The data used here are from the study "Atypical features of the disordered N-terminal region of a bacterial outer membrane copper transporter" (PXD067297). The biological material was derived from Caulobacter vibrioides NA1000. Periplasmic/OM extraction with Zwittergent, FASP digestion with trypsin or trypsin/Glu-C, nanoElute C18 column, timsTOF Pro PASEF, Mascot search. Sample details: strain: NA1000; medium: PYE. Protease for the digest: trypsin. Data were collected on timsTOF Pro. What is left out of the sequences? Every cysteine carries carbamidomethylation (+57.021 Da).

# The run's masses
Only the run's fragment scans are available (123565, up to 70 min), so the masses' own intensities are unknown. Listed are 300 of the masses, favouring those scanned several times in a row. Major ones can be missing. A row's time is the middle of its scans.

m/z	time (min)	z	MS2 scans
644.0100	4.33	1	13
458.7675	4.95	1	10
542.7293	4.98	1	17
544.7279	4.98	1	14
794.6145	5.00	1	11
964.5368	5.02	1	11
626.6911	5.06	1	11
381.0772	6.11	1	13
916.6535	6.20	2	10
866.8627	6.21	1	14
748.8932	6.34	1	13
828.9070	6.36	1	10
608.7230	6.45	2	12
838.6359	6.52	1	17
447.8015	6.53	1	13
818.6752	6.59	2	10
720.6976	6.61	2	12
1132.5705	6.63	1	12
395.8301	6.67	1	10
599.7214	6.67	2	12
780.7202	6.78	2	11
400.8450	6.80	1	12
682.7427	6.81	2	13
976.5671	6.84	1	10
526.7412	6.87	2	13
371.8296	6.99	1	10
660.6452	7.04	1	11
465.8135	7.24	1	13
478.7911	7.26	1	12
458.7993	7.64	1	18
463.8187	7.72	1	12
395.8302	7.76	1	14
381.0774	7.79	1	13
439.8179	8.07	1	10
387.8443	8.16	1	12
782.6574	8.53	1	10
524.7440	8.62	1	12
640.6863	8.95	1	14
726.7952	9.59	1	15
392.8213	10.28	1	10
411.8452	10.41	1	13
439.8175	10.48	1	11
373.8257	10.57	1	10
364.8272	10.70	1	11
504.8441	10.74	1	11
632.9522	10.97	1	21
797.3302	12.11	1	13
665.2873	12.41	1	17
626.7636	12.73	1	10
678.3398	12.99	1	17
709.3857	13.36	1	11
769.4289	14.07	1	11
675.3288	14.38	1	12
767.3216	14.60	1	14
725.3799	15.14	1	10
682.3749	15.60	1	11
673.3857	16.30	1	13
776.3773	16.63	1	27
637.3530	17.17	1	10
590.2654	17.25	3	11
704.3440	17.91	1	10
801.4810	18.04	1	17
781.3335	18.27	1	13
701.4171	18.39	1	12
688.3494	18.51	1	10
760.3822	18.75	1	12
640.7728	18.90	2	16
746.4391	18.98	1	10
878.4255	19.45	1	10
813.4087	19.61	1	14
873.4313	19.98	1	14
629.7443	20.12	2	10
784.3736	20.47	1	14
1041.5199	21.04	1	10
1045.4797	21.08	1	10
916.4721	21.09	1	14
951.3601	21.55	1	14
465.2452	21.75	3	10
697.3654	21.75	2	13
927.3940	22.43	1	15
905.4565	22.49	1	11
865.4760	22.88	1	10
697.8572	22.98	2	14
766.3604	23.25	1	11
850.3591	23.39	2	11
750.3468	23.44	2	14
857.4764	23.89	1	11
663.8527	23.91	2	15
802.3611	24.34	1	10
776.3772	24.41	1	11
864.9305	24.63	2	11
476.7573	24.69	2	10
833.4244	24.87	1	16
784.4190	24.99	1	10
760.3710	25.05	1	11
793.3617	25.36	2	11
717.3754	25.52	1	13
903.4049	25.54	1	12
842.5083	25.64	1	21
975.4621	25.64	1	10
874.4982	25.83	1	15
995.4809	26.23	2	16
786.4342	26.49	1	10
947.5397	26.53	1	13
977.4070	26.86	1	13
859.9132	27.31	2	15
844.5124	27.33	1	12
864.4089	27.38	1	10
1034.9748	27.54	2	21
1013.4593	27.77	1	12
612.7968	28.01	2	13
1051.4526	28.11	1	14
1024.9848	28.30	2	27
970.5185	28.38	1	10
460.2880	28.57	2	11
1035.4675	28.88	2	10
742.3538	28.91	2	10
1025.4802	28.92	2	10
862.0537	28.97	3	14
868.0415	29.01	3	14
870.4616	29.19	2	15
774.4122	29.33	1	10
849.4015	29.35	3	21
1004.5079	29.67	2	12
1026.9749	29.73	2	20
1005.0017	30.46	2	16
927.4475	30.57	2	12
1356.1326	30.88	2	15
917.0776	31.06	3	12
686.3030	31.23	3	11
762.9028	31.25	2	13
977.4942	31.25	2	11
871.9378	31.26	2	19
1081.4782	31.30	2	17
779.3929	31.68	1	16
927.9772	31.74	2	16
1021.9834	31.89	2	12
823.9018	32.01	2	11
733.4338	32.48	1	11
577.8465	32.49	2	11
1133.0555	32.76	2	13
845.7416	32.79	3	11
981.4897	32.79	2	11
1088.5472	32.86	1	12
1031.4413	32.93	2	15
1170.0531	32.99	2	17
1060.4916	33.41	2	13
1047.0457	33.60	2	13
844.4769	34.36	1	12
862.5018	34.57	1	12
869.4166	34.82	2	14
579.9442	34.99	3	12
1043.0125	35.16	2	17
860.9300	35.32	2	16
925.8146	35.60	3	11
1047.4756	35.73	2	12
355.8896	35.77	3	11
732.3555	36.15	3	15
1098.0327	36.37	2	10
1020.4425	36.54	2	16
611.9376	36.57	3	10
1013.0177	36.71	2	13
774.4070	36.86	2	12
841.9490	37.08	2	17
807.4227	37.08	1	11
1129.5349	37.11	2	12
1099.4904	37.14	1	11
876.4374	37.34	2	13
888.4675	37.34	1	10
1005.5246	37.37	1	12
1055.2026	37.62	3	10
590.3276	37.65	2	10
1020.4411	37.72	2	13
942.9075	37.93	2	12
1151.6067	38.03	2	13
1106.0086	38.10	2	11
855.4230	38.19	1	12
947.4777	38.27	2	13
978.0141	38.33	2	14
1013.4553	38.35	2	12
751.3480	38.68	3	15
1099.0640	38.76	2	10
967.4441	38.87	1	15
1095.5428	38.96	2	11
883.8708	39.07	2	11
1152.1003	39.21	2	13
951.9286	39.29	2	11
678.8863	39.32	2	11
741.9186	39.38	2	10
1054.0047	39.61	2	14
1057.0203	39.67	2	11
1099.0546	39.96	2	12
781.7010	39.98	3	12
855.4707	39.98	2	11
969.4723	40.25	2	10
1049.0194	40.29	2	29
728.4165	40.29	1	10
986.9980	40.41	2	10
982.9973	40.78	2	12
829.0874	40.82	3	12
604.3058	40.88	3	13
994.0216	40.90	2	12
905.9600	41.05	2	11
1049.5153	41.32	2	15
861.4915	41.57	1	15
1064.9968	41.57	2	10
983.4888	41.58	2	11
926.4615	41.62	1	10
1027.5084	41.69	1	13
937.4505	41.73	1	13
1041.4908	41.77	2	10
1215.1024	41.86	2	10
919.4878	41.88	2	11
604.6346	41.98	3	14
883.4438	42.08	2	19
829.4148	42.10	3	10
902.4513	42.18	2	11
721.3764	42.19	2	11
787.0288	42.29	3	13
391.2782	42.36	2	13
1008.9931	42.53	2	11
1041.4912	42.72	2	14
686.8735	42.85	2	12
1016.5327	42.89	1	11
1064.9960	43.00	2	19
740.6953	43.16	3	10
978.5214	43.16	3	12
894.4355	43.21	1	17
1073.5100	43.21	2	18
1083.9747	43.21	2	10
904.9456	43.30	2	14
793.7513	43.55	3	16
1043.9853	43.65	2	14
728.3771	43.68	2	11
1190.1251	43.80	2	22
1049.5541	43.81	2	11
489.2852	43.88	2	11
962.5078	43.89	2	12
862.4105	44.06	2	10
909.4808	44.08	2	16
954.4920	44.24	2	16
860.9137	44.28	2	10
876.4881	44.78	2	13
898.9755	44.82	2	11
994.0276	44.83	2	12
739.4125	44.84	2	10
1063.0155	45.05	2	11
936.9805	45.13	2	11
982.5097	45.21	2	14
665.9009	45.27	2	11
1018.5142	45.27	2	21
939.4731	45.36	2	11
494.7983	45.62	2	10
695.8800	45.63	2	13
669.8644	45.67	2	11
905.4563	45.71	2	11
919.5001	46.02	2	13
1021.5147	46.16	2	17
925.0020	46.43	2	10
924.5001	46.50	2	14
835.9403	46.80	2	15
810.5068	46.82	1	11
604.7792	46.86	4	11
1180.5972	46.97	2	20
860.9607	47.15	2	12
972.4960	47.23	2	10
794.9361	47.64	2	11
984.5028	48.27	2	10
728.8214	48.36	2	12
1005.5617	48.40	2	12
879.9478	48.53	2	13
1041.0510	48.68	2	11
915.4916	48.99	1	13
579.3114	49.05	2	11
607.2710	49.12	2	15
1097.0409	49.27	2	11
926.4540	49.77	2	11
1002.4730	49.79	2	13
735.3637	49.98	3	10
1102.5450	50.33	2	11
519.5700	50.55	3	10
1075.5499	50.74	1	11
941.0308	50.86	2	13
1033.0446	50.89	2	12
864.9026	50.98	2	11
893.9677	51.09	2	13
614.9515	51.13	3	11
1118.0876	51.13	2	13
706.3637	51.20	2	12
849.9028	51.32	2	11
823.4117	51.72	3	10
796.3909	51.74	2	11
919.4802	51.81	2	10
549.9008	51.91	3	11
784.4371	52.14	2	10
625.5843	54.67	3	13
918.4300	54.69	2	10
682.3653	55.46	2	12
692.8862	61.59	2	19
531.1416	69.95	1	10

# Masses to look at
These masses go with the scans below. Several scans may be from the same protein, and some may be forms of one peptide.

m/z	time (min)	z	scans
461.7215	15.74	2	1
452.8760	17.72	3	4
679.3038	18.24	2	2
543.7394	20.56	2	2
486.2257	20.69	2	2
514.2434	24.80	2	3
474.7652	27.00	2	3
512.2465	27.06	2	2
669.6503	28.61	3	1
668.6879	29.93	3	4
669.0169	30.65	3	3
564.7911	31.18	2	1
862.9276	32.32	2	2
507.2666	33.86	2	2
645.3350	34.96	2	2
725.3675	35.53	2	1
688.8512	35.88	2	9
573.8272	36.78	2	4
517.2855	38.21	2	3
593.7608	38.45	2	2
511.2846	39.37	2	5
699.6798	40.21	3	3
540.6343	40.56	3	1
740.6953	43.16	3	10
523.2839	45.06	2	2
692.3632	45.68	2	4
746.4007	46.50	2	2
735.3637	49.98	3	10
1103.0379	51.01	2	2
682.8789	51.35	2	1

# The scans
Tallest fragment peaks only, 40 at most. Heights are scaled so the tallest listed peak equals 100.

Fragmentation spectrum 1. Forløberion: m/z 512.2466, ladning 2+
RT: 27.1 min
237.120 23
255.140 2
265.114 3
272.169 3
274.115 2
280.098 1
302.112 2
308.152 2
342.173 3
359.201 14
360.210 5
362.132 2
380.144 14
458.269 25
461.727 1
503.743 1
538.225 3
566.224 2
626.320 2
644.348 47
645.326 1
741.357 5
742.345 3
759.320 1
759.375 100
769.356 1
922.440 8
Fragment matches:
237.120  a2
255.140  y2-NH3
265.114  b2
272.169  y2
274.115  int DW-CO
302.112  int DW
342.173  y3-NH3
359.201  y3
362.132  b3-H2O
380.144  b3
458.269  y4
461.727  y7 2+
538.225  a4
566.224  b4
644.348  y5
741.357  y6-H2O
742.345  y6-NH3
759.375  y6
922.440  y7
Peptide: TYDWVSPR
Certainty: confident
From: TonB dependent receptor (CCNA_03615, A0A0H3CDK2)

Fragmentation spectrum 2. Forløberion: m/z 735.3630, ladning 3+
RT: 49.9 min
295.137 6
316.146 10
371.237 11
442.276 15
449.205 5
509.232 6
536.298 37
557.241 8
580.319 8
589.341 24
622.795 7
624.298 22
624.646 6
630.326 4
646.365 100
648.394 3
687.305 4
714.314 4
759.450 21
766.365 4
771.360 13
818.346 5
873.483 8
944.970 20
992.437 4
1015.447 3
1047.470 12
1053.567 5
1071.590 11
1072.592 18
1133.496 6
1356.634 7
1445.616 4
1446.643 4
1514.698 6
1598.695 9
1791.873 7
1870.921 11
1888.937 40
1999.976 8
Fragment matches:
316.146  b3
371.237  y3
442.276  y4
536.298  y10 2+
589.341  y5
624.298  b6
630.326  int PTNIGF
646.365  y6
759.450  y7
771.360  b7
873.483  y8
944.970  y18 2+
1053.567  y10-H2O
1071.590  y10
1133.496  b11
1445.616  b14
1598.695  b16-NH3
1791.873  y17
1870.921  y18-H2O
1888.937  y18
1999.976  y19-H2O
Peptide: SVEPPNFGSMSPTNIGFAPVR
Certainty: confident
From: TonB dependent receptor (CCNA_03615, A0A0H3CDK2)

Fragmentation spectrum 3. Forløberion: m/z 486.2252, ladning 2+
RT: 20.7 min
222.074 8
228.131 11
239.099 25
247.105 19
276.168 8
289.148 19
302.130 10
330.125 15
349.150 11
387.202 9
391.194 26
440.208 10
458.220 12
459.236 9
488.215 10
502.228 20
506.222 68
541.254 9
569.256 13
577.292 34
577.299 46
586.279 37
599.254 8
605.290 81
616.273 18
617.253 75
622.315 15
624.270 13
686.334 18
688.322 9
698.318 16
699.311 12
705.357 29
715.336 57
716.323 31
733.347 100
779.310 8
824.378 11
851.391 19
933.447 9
Fragment matches:
228.131  int VQ
239.099  y2
276.168  b2
330.125  int DDV
349.150  y3-H2O
391.194  b3
458.220  int KDDV
488.215  b4-H2O
506.222  b4
577.292  a5
605.290  b5
705.357  a6
715.336  b6-H2O
716.323  b6-NH3
733.347  b6
824.378  y7
Peptide: FKDDVQYG
Certainty: confident
From: TonB dependent receptor (CCNA_03615, A0A0H3CDK2)

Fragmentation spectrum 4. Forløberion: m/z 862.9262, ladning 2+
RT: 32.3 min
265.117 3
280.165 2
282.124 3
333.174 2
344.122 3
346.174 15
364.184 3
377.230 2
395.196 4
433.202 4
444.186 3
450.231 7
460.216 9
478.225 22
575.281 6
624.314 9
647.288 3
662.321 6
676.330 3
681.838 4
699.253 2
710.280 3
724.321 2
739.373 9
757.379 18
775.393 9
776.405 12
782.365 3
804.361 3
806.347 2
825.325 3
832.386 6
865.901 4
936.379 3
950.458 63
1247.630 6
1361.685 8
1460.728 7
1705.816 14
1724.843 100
Fragment matches:
265.117  b2
333.174  y3
346.174  b3-H2O
364.184  b3
450.231  a4
460.216  b4-H2O
478.225  b4
575.281  b5
624.314  y12 2+
662.321  b6
757.379  b7-H2O
775.393  b7
782.365  y7
950.458  y9
1247.630  y12
1361.685  y13
1460.728  y14
1724.843  precursor
Peptide: YTVNPSIPASTFNADK
Certainty: confident
From: TonB dependent receptor (CCNA_03615, A0A0H3CDK2)

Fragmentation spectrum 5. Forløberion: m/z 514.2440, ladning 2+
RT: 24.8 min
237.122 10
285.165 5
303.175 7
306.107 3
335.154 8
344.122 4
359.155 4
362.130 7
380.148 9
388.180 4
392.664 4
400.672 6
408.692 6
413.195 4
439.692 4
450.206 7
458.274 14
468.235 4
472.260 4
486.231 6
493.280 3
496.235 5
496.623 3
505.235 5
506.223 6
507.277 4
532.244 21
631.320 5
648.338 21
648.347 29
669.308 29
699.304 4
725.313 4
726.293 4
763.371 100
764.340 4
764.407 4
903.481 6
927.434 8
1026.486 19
Fragment matches:
237.122  a2
306.107  int DW(+3.99)
362.130  b3-H2O
380.148  b3
458.274  y4
505.235  precursor-H2O 2+
631.320  y5-NH3
648.347  y5
763.371  y6
Peptide: TYDW(+3.99)VSPR
Certainty: tentative
From: TonB dependent receptor (CCNA_03615, A0A0H3CDK2), if the peptide is right

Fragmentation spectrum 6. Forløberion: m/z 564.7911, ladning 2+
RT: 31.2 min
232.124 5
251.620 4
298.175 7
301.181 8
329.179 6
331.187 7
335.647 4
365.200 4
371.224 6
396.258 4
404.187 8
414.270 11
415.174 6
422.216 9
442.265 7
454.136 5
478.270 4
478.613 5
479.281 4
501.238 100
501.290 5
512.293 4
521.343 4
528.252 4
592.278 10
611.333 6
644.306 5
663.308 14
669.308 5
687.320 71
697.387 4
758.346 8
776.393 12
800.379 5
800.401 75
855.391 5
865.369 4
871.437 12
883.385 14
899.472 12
Fragment matches:
329.179  b4
335.647  y6-NH3 2+
371.224  int SAVL
404.187  y4
414.270  a5
442.265  b5
501.238  y5
669.308  y6-H2O
687.320  y6
800.401  y7
899.472  y8
Peptide: ASAVLWPGDGR
Certainty: confident
From: TonB dependent receptor (CCNA_03615, A0A0H3CDK2)

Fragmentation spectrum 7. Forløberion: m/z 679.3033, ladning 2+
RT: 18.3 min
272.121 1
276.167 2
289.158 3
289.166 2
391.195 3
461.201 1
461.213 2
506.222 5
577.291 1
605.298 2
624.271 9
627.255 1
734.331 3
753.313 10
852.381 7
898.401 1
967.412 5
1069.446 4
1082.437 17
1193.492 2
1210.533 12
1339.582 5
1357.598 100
Against scan 3, this peptide measures about 386.16 Da heavier. The peaks in common include that scan's b2, b3, b4 and b5. Shifted by that mass: scan 3's y7 to 1210.533 (y10 here).
Fragment matches:
276.167  b2
289.166  y2
391.195  b3
461.213  y4
506.222  b4
605.298  b5
624.271  y5
734.331  b6
753.313  y6
852.381  y7
967.412  y8
1069.446  b9
1082.437  y9
1193.492  y10-NH3
1210.533  y10
1357.598  precursor
Peptide: FKDDVQ(+0.98)YGDNR
Certainty: confident
From: TonB dependent receptor (CCNA_03615, A0A0H3CDK2)

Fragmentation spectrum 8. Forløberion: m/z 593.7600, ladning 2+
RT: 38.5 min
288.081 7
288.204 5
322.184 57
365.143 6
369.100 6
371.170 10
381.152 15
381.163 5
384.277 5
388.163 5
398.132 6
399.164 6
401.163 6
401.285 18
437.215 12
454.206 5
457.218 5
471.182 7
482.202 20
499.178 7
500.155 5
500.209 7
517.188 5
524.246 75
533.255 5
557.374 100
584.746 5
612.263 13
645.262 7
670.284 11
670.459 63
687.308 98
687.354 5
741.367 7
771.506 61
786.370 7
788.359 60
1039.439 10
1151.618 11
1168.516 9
Fragment matches:
322.184  y2
371.170  a3
381.152  b3-H2O
399.164  b3
437.215  y3
482.202  b4-H2O
500.209  b4
524.246  y4
584.746  precursor-H2O 2+
645.262  b5-H2O
670.284  y5-NH3
687.308  y5
788.359  y6
Peptide: (-17.03)-QTWTYSDFR
Certainty: confident
From: TonB dependent receptor (CCNA_03615, A0A0H3CDK2)
Probable second peptide in the scan: GDDQTLGVLLR, charge 2, m/z 593.82; its peaks: b3 288.081, y2 288.204, y3 401.285, b5 517.188, y5 557.374, y6 670.459, y7 771.506

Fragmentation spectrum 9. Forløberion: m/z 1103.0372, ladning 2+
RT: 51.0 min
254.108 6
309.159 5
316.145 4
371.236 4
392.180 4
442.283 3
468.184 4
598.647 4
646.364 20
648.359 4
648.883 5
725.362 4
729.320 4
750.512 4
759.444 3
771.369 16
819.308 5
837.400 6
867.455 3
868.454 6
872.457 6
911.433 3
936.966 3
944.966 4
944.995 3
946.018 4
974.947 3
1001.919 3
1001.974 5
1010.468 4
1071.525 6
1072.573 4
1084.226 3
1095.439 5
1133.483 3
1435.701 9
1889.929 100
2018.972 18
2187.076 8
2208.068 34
Against scan 2, this peptide measures about 0.99 Da heavier. The peaks in common include that scan's b3, b7, b11, y3, y4, y6 and y7. Moved by the same mass: that scan's y10 to 1072.573, y18 to 1889.929.
Fragment matches:
316.145  b3
371.236  y3
442.283  y4
646.364  y6
759.444  y7
771.369  b7
936.966  y18-NH3 2+
1072.573  y10
1133.483  b11
1889.929  y18
2018.972  y19
Peptide: SVEPPNFGSMSPTN(+0.98)IGFAPVR
Certainty: leaning
From: TonB dependent receptor (CCNA_03615, A0A0H3CDK2), if the peptide is right

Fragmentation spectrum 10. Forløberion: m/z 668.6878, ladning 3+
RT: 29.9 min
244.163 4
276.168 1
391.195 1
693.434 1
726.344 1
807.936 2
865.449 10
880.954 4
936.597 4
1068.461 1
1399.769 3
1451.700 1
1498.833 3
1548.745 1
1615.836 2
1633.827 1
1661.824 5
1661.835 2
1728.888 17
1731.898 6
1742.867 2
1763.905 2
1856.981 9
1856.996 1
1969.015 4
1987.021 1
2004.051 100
Against scan 3, this peptide measures about 1032.61 Da heavier. The peaks in common include scan 3's b2 and b3. Shifted by that mass: scan 3's y7 to 1856.981 (y16 here).
Fragment matches:
244.163  y2
276.168  b2
391.195  b3
726.344  b12 2+
880.954  b15 2+
936.597  y8
1068.461  b9
1399.769  y12
1451.700  b12
1498.833  y13
1548.745  b13
1633.827  a14
1661.824  b14
1728.888  y15
1742.867  b15-H2O
1856.981  y16
2004.051  precursor
Peptide: FKDDVQYGDNRLPIVPK
Certainty: confident
From: TonB dependent receptor (CCNA_03615, A0A0H3CDK2)

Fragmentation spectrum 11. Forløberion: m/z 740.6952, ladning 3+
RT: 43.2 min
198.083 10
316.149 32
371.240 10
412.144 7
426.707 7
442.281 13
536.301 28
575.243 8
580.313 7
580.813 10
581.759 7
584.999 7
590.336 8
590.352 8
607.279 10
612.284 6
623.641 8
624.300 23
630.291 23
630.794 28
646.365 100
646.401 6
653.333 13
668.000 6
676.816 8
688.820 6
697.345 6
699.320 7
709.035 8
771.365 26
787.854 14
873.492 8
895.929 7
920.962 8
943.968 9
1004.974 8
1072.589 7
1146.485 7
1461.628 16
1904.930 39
Against scan 2, the neutral mass is about 16.00 Da heavier. Shared peaks include that scan's b3, b6, b7, y3, y4, y6, y8 and y10 2+. Moved by the same mass: that scan's b14 to 1461.628, y18 to 1904.930.
Fragment matches:
316.149  b3
371.240  y3
442.281  y4
536.301  y10 2+
624.300  b6
646.365  y6
653.333  y12 2+
771.365  b7
873.492  y8
895.929  y17-NH3 2+
943.968  y18-H2O 2+
1461.628  b14
1904.930  y18
Peptide: SVEPPNFGSM(+15.99)SPTNIGFAPVR
Certainty: confident
From: TonB dependent receptor (CCNA_03615, A0A0H3CDK2)

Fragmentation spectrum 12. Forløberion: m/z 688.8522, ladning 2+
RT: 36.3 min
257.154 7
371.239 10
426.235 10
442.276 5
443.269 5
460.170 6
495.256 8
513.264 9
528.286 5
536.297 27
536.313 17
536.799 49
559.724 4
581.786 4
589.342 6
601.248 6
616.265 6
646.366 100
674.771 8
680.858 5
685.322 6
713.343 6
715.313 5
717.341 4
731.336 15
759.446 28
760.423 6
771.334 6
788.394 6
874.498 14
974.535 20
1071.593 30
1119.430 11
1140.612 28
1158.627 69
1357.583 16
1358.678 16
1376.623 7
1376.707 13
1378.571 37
Against scan 2, the neutral mass is about 827.38 Da lighter. Shared peaks include scan 2's y3, y4, y5, y6, y7, y10 and y10 2+.
Fragment matches:
371.239  y3
426.235  int PTNI
442.276  y4
536.297  y10 2+
589.342  y5
646.366  y6
731.336  b7
759.446  y7
771.334  b8-NH3
974.535  y9
1071.593  y10
1140.612  y11-H2O
1158.627  y11
Peptide: SMSPTNIGFAPVR
Certainty: confident
From: TonB dependent receptor (CCNA_03615, A0A0H3CDK2)

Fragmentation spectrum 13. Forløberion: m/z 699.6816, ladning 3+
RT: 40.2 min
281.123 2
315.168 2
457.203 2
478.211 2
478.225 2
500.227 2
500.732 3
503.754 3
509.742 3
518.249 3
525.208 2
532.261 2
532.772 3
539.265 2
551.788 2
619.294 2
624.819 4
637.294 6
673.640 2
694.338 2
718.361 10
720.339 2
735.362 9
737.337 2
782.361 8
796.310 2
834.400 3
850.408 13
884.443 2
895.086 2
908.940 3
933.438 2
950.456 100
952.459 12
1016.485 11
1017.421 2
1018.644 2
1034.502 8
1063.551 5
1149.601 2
Against scan 4, this peptide measures about 372.19 Da heavier. The peaks in common include that scan's y7 and y9. Shifted by that mass: scan 4's b2 to 637.294 (b5 here), b4 to 850.408 (b7 here), b6 to 1034.502 (b9 here).
Fragment matches:
315.168  y3-H2O
478.225  int YTVN
518.249  b4-H2O
619.294  b5-H2O
637.294  b5
718.361  b6-H2O
782.361  y7
850.408  b7
933.438  y9-NH3
950.456  y9
1016.485  b9-H2O
1034.502  b9
1063.551  y10
Peptide: MLQYTVNPSIPASTFNADK
Certainty: fairly confident
From: TonB dependent receptor (CCNA_03615, A0A0H3CDK2)

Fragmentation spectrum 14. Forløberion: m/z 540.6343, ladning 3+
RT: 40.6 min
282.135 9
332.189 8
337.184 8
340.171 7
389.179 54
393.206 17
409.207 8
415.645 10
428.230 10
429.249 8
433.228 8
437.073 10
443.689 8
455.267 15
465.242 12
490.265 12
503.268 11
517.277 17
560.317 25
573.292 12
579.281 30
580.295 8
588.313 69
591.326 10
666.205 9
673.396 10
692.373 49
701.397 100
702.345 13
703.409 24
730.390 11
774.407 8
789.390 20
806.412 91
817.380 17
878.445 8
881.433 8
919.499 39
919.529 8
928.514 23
Fragment matches:
337.184  y2
389.179  int APGY
465.242  y4
517.277  b5
560.317  a6
579.281  y5
588.313  b6
692.373  y6
701.397  b7
789.390  y7-NH3
806.412  y7
919.499  y8
928.514  b9
Peptide: KAPGYAILNLNAGW(+3.99)K
Certainty: fairly confident
From: TonB dependent receptor (CCNA_03615, A0A0H3CDK2)

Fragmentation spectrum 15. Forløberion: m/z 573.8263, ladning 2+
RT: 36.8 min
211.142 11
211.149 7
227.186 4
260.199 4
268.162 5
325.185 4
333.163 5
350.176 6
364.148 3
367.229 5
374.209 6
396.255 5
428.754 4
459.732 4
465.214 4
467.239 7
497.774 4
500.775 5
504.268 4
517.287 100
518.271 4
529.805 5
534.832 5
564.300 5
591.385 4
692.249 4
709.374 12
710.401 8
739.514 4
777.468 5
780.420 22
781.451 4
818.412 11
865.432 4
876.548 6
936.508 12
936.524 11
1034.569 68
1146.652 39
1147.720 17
Fragment matches:
211.142  b2
260.199  y2
268.162  b3
325.185  int PGVA
367.229  b4
504.268  y4-NH3
517.287  y10 2+
709.374  y6
780.420  y7
936.508  y9
Peptide: IPGVASTFNLK
Certainty: confident
From: TonB dependent receptor (CCNA_03615, A0A0H3CDK2)

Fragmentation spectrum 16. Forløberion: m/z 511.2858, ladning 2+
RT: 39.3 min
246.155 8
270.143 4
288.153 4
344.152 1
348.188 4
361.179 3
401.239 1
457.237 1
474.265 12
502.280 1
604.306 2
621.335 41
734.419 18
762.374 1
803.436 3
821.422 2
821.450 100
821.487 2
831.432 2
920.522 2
Fragment matches:
246.155  y2
270.143  b3-H2O
288.153  b3
344.152  y3-NH3
361.179  y3
401.239  b4
457.237  y4-NH3
474.265  y4
502.280  precursor-H2O 2+
604.306  y5-NH3
621.335  y5
734.419  y6
803.436  y7-H2O
821.450  y7
920.522  y8
Peptide: TVSLFLDAR
Certainty: confident
From: TonB dependent receptor (CCNA_03615, A0A0H3CDK2)

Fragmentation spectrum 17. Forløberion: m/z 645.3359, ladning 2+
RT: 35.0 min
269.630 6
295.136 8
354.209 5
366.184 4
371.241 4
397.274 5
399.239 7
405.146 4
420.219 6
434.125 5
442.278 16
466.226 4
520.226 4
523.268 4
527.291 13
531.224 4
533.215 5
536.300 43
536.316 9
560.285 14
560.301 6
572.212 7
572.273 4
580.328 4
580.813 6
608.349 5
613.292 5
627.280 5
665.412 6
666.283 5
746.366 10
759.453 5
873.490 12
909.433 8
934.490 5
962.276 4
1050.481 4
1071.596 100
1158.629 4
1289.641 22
Against scan 12, the neutral mass is about 87.03 Da lighter. The peaks in common include scan 12's y3, y4, y7, y10, y10 2+ and y11.
Fragment matches:
371.241  y3
442.278  y4
527.291  y10-H2O 2+
531.224  b5
536.300  y10 2+
627.280  b6-NH3
759.453  y7
873.490  y8
1071.596  y10
1158.629  y11
Peptide: MSPTNIGFAPVR
Certainty: confident
From: TonB dependent receptor (CCNA_03615, A0A0H3CDK2)

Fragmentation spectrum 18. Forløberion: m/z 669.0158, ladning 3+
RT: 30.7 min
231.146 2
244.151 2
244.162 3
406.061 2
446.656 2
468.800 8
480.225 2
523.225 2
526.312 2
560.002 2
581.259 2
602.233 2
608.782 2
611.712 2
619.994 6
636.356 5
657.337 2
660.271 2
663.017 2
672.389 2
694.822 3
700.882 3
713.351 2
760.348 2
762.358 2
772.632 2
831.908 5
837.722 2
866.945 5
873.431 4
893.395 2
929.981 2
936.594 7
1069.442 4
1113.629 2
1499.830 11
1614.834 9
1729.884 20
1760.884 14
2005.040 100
Compared with scan 10, the neutral mass is about 0.98 Da heavier. The peaks in common include that scan's y2 and y8. Moved by the same mass: that scan's b9 to 1069.442, y13 to 1499.830, y15 to 1729.884.
Fragment matches:
244.162  y2
468.800  y8 2+
526.312  y9 2+
619.994  y16 3+
636.356  y11 2+
663.017  precursor-H2O 3+
700.882  y12 2+
831.908  b14 2+
929.981  b16 2+
936.594  y8
1069.442  b9
1499.830  y13
1614.834  y14
1729.884  y15
2005.040  precursor
Peptide: FKDDVQ(+0.98)YGDNRLPIVPK
Certainty: confident
From: TonB dependent receptor (CCNA_03615, A0A0H3CDK2)

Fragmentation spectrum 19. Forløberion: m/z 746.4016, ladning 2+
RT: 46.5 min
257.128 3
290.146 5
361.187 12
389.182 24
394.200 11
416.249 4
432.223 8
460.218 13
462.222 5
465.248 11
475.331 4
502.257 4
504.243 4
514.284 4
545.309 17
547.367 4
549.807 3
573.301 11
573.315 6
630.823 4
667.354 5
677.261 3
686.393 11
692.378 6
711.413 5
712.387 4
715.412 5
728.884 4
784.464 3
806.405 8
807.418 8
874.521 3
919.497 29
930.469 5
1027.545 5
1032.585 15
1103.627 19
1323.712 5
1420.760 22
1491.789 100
Against scan 14, the neutral mass is about 128.09 Da lighter. The peaks in common include that scan's y4, y6, y7 and y8. Shifted by that mass: that scan's b5 to 389.182 (b4 here), b6 to 460.218 (b5 here), b7 to 573.301 (b6 here).
Fragment matches:
361.187  a4
389.182  b4
432.223  a5
460.218  b5
465.248  y4
545.309  a6
573.301  b6
686.393  b7
692.378  y6
806.405  y7
919.497  y8
1027.545  b10
1032.585  y9
1103.627  y10
1323.712  y12
1420.760  y13
1491.789  precursor
Peptide: APGYAILNLNAGW(+3.99)K
Certainty: fairly confident
From: TonB dependent receptor (CCNA_03615, A0A0H3CDK2)

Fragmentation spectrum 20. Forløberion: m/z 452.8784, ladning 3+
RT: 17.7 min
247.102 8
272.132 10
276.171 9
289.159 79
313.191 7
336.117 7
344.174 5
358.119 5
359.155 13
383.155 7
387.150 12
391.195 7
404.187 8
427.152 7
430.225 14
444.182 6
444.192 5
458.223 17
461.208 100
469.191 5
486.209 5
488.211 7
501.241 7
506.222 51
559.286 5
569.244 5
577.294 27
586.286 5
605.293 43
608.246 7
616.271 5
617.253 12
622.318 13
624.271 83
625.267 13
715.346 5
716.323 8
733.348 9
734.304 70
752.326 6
Relative to scan 7, this peptide measures about 0.98 Da lighter. Shared peaks include scan 7's b2, b3, b4, b5, y2, y4 and y5. Shifted by that mass: scan 7's b6 to 733.348, y6 to 752.326.
Fragment matches:
272.132  y2-NH3
276.171  b2
289.159  y2
336.117  int YGD
359.155  int KDD
391.195  b3
404.187  y3
444.182  y4-NH3
458.223  int KDDV
461.208  y4
488.211  b4-H2O
506.222  b4
577.294  a5
605.293  b5
624.271  y5
715.346  b6-H2O
716.323  b6-NH3
733.348  b6
752.326  y6
Peptide: FKDDVQYGDNR
Certainty: confident
From: TonB dependent receptor (CCNA_03615, A0A0H3CDK2)

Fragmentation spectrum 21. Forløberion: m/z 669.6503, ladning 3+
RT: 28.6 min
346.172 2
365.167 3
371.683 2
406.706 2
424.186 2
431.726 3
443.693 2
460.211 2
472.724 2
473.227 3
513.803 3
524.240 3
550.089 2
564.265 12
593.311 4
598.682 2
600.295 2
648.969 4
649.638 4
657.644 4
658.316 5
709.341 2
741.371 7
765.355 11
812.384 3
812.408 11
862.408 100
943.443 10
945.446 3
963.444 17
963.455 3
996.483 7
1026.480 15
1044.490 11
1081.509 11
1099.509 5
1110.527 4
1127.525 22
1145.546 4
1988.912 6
Fragment matches:
406.706  b9 2+
473.227  y9-H2O 2+
524.240  y10-NH3 2+
564.265  b12-H2O 2+
593.311  y5
741.371  b8
765.355  y7
812.408  b9
862.408  y8
943.443  b10
945.446  y9-H2O
963.455  y9
1026.480  b11-H2O
1044.490  b11
1127.525  b12-H2O
1145.546  b12
Peptide: YGAAHGALAMTTPGDTSMVR
Certainty: fairly confident
From: 2-dehydro-3-deoxygluconokinase (CCNA_01563, A0A0H3C7R2)

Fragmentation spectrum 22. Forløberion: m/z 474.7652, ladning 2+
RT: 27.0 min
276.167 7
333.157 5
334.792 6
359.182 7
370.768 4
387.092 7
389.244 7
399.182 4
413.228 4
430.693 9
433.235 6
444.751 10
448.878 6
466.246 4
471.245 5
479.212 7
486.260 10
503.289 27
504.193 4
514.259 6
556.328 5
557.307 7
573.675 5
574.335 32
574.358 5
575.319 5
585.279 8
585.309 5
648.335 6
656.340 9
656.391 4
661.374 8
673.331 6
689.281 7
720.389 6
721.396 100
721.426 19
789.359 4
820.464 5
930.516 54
Fragment matches:
276.167  y2
333.157  int FAN
389.244  y3
466.246  precursor-NH3 2+
486.260  y4-NH3
503.289  y4
556.328  y5-H2O
557.307  y5-NH3
574.335  y5
656.340  b6-NH3
721.396  y6
820.464  y7
Peptide: QVFANLTR
Certainty: confident
From: TonB dependent receptor (CCNA_03615, A0A0H3CDK2)

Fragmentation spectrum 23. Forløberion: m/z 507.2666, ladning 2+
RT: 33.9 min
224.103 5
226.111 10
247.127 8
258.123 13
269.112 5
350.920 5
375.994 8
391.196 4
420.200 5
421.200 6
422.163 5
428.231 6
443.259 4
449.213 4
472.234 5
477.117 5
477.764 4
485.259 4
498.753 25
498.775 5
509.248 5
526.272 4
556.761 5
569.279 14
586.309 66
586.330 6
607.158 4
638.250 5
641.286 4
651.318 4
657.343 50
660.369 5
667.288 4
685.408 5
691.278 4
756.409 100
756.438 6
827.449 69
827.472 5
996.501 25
Fragment matches:
258.123  b2
428.231  b4
472.234  y3-NH3
498.753  precursor-NH3 2+
569.279  y4-NH3
586.309  y4
657.343  y5
756.409  y6
827.449  y7
Peptide: WAVAPQWR
Certainty: confident
From: TonB dependent receptor (CCNA_03615, A0A0H3CDK2)

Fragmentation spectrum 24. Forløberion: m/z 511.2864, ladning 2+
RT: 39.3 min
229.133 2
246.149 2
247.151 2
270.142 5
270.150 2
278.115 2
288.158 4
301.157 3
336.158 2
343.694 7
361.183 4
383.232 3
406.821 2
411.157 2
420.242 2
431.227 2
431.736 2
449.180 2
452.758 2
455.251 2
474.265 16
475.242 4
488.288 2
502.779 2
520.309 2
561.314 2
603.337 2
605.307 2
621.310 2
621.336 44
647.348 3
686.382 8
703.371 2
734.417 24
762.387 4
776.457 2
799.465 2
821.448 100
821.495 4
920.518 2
The same precursor as scan 16 and at about the same time. Recurring here: scan 16's b3, y3, y4, y5, y6, y7 and y8.
Fragment matches:
229.133  y2-NH3
270.142  b3-H2O
288.158  b3
361.183  y3
383.232  b4-H2O
474.265  y4
502.779  precursor-NH3 2+
621.336  y5
734.417  y6
821.448  y7
920.518  y8
Peptide: TVSLFLDAR
Certainty: confident
From: TonB dependent receptor (CCNA_03615, A0A0H3CDK2)

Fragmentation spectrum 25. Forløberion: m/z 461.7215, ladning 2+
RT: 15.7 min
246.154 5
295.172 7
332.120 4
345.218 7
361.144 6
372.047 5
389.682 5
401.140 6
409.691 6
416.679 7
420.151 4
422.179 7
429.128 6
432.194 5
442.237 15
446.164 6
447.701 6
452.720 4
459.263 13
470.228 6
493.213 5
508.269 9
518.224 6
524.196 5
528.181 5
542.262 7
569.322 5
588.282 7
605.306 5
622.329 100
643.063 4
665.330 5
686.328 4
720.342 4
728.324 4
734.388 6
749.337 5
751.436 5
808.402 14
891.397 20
Fragment matches:
246.154  y2
345.218  y3
442.237  y4-NH3
446.164  b5-H2O
452.720  precursor-H2O 2+
459.263  y4
605.306  y5-NH3
622.329  y5
808.402  y7
Peptide: GGGEYNVAR
Certainty: confident
From: 2-dehydro-3-deoxygluconokinase (CCNA_01563, A0A0H3C7R2)

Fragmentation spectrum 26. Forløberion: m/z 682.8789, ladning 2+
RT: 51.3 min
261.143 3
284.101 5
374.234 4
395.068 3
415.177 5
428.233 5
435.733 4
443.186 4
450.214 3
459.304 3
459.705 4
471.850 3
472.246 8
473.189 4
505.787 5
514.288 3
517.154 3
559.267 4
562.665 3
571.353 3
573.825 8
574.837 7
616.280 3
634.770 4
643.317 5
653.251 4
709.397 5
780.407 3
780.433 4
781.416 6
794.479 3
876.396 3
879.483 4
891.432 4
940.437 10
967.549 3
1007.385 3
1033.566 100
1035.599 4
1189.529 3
Fragment matches:
374.234  y3
573.825  y11 2+
709.397  y6
780.433  y7
879.483  y8
1033.566  y10
Peptide: FAIPGVASTFNLK
Certainty: confident
From: TonB dependent receptor (CCNA_03615, A0A0H3CDK2)

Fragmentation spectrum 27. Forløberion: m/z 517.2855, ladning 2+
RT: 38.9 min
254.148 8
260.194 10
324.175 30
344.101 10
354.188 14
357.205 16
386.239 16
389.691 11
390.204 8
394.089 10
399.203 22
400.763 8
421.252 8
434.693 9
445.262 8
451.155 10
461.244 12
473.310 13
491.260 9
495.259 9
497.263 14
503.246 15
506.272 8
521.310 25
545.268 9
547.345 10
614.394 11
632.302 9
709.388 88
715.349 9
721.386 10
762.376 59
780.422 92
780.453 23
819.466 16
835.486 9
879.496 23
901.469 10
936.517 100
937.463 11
Compared with scan 15, this peptide measures about 113.08 Da lighter. The peaks in common include scan 15's y2, y6, y7 and y9. Shifted by that mass: scan 15's b4 to 254.148 (b3 here).
Fragment matches:
254.148  b3
260.194  y2
495.259  b6-H2O
521.310  y4
709.388  y6
780.422  y7
879.496  y8
936.517  y9
Peptide: PGVASTFNLK
Certainty: confident
From: TonB dependent receptor (CCNA_03615, A0A0H3CDK2)

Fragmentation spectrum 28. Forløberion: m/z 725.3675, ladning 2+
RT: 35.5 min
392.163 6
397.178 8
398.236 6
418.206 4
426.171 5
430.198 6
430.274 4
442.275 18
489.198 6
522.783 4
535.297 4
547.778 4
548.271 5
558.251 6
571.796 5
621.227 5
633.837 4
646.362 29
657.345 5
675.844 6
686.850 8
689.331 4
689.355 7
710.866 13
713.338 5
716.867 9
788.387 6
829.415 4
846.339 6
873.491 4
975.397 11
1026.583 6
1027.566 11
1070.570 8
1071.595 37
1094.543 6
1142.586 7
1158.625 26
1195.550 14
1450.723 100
Relative to scan 11, the neutral mass is about 770.34 Da lighter. Shared peaks include that scan's y4, y6 and y8.
Fragment matches:
442.275  y4
646.362  y6
873.491  y8
1071.595  y10
1158.625  y11
Peptide: GSM(+15.99)SPTNIGFAPVR
Certainty: leaning
From: TonB dependent receptor (CCNA_03615, A0A0H3CDK2), if the peptide is right

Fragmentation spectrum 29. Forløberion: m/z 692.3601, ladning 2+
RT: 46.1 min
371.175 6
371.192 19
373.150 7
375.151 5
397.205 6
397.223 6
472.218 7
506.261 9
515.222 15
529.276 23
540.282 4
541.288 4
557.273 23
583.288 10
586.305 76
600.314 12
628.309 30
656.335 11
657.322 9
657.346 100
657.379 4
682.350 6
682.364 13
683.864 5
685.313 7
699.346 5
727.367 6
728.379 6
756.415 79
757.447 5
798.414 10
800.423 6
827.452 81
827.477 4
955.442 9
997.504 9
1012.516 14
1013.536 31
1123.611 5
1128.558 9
Relative to scan 23, the neutral mass is about 370.19 Da heavier. The peaks in common include that scan's y4, y5, y6 and y7. Moved by the same mass: that scan's b2 to 628.309 (b6 here), b4 to 798.414 (b8 here).
Fragment matches:
371.192  b4
373.150  int DWA
472.218  int DWAV
529.276  a5
557.273  b5
586.305  y4
600.314  a6
628.309  b6
657.346  y5
756.415  y6
798.414  b8
827.452  y7
1013.536  y8
1128.558  y9
Peptide: AALDWAVAPQWR
Certainty: confident
From: TonB dependent receptor (CCNA_03615, A0A0H3CDK2)

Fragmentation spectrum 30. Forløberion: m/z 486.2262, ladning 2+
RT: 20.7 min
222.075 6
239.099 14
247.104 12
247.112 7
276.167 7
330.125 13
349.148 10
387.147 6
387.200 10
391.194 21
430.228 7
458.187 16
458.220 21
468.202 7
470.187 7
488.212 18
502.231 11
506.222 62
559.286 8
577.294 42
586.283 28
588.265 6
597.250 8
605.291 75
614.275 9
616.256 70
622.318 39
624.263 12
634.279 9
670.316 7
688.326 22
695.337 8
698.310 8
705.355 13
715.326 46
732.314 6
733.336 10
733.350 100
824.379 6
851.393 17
The same precursor as scan 3 and at about the same time. Recurring here: that scan's b2, b3, b4, b5, b6, y2 and y7.
Fragment matches:
239.099  y2
276.167  b2
349.148  y3-H2O
391.194  b3
458.187  int DDVQ
458.220  int KDDV
488.212  b4-H2O
506.222  b4
577.294  a5
588.265  b5-NH3
605.291  b5
705.355  a6
733.350  b6
824.379  y7
Peptide: FKDDVQYG
Certainty: confident
From: TonB dependent receptor (CCNA_03615, A0A0H3CDK2)

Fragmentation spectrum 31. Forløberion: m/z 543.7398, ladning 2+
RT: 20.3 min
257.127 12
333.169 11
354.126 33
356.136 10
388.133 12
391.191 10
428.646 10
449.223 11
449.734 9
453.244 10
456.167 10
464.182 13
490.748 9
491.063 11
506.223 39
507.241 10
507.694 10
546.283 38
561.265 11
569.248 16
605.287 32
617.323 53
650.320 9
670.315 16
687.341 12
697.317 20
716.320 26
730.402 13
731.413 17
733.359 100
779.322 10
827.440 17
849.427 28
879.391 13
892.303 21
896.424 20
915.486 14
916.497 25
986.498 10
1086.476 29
Compared with scan 30, this peptide measures about 115.03 Da heavier. The peaks in common include scan 30's b3, b4, b5 and b6. Moved by the same mass: that scan's y2 to 354.126 (y3 here).
Fragment matches:
354.126  y3
391.191  b3
464.182  y4-H2O
506.223  b4
605.287  b5
716.320  b6-NH3
733.359  b6
879.391  b7-NH3
896.424  b7
Peptide: FKDDVQYGD
Certainty: confident
From: TonB dependent receptor (CCNA_03615, A0A0H3CDK2)

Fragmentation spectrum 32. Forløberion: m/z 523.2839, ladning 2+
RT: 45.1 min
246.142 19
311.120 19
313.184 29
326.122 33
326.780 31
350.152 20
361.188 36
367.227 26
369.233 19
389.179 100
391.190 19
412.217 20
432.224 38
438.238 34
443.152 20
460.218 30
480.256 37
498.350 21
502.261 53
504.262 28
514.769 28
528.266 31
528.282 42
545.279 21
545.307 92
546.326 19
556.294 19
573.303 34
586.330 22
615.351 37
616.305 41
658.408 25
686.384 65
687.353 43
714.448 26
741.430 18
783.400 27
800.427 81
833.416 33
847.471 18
Relative to scan 19, the neutral mass is about 446.24 Da lighter. Recurring here: scan 19's b4, b5, b6 and b7. Moved by the same mass: that scan's y6 to 246.142 (y2 here).
Fragment matches:
246.142  y2
361.188  a4
389.179  b4
432.224  a5
460.218  b5
502.261  int PGYAI
514.769  precursor-NH3 2+
545.307  a6
573.303  b6
615.351  int PGYAIL
686.384  b7
783.400  b8-NH3
800.427  b8
Peptide: APGYAILNLN
Certainty: confident
From: TonB dependent receptor (CCNA_03615, A0A0H3CDK2)

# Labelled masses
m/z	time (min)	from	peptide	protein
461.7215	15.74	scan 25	GGGEYNVAR	2-dehydro-3-deoxygluconokinase (A0A0H3C7R2)
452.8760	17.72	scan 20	FKDDVQYGDNR	TonB dependent receptor (A0A0H3CDK2)
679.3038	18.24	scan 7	FKDDVQ(+0.98)YGDNR	TonB dependent receptor (A0A0H3CDK2)
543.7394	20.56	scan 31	FKDDVQYGD	TonB dependent receptor (A0A0H3CDK2)
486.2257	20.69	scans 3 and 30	FKDDVQYG	TonB dependent receptor (A0A0H3CDK2)
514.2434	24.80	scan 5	TYDW(+3.99)VSPR (only a guess)	TonB dependent receptor (A0A0H3CDK2), if the peptide is right
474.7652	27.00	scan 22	QVFANLTR	TonB dependent receptor (A0A0H3CDK2)
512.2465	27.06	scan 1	TYDWVSPR	TonB dependent receptor (A0A0H3CDK2)
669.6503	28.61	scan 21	YGAAHGALAMTTPGDTSMVR	2-dehydro-3-deoxygluconokinase (A0A0H3C7R2)
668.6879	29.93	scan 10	FKDDVQYGDNRLPIVPK	TonB dependent receptor (A0A0H3CDK2)
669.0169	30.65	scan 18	FKDDVQ(+0.98)YGDNRLPIVPK	TonB dependent receptor (A0A0H3CDK2)
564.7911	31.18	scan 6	ASAVLWPGDGR	TonB dependent receptor (A0A0H3CDK2)
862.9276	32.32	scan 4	YTVNPSIPASTFNADK	TonB dependent receptor (A0A0H3CDK2)
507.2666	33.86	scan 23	WAVAPQWR	TonB dependent receptor (A0A0H3CDK2)
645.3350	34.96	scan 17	MSPTNIGFAPVR	TonB dependent receptor (A0A0H3CDK2)
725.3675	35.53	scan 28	GSM(+15.99)SPTNIGFAPVR (uncertain)	TonB dependent receptor (A0A0H3CDK2), if the peptide is right
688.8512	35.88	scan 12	SMSPTNIGFAPVR	TonB dependent receptor (A0A0H3CDK2)
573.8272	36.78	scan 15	IPGVASTFNLK	TonB dependent receptor (A0A0H3CDK2)
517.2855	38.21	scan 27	PGVASTFNLK	TonB dependent receptor (A0A0H3CDK2)
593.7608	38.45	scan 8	(-17.03)-QTWTYSDFR	TonB dependent receptor (A0A0H3CDK2)
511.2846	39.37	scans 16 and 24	TVSLFLDAR	TonB dependent receptor (A0A0H3CDK2)
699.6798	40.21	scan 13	MLQYTVNPSIPASTFNADK	TonB dependent receptor (A0A0H3CDK2)
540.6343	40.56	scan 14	KAPGYAILNLNAGW(+3.99)K	TonB dependent receptor (A0A0H3CDK2)
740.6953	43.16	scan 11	SVEPPNFGSM(+15.99)SPTNIGFAPVR	TonB dependent receptor (A0A0H3CDK2)
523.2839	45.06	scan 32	APGYAILNLN	TonB dependent receptor (A0A0H3CDK2)
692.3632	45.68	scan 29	AALDWAVAPQWR	TonB dependent receptor (A0A0H3CDK2)
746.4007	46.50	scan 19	APGYAILNLNAGW(+3.99)K	TonB dependent receptor (A0A0H3CDK2)
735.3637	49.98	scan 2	SVEPPNFGSMSPTNIGFAPVR	TonB dependent receptor (A0A0H3CDK2)
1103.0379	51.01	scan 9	SVEPPNFGSMSPTN(+0.98)IGFAPVR (uncertain)	TonB dependent receptor (A0A0H3CDK2), if the peptide is right
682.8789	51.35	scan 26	FAIPGVASTFNLK	TonB dependent receptor (A0A0H3CDK2)

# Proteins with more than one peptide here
- Scans 1, 2, 3, 4, 6, 7, 8, 10, 11, 12, 13, 14, 15, 16, 17, 18, 19, 20, 22, 23, 24, 26, 27, 29, 30, 31 and 32: 22 peptides of TonB dependent receptor (CCNA_03615, A0A0H3CDK2). These scans cover residues 422-434, 438-445, 457-485, 518-536, 544-555, 558-583, 620-634, 638-646 and 666-676 of its 686 residues. Scans 5, 9 and 28 may belong here too.
- Scans 21 and 25: 2 peptides of 2-dehydro-3-deoxygluconokinase (CCNA_01563, A0A0H3C7R2). These scans cover residues 46-54 and 332-351 of its 368 residues.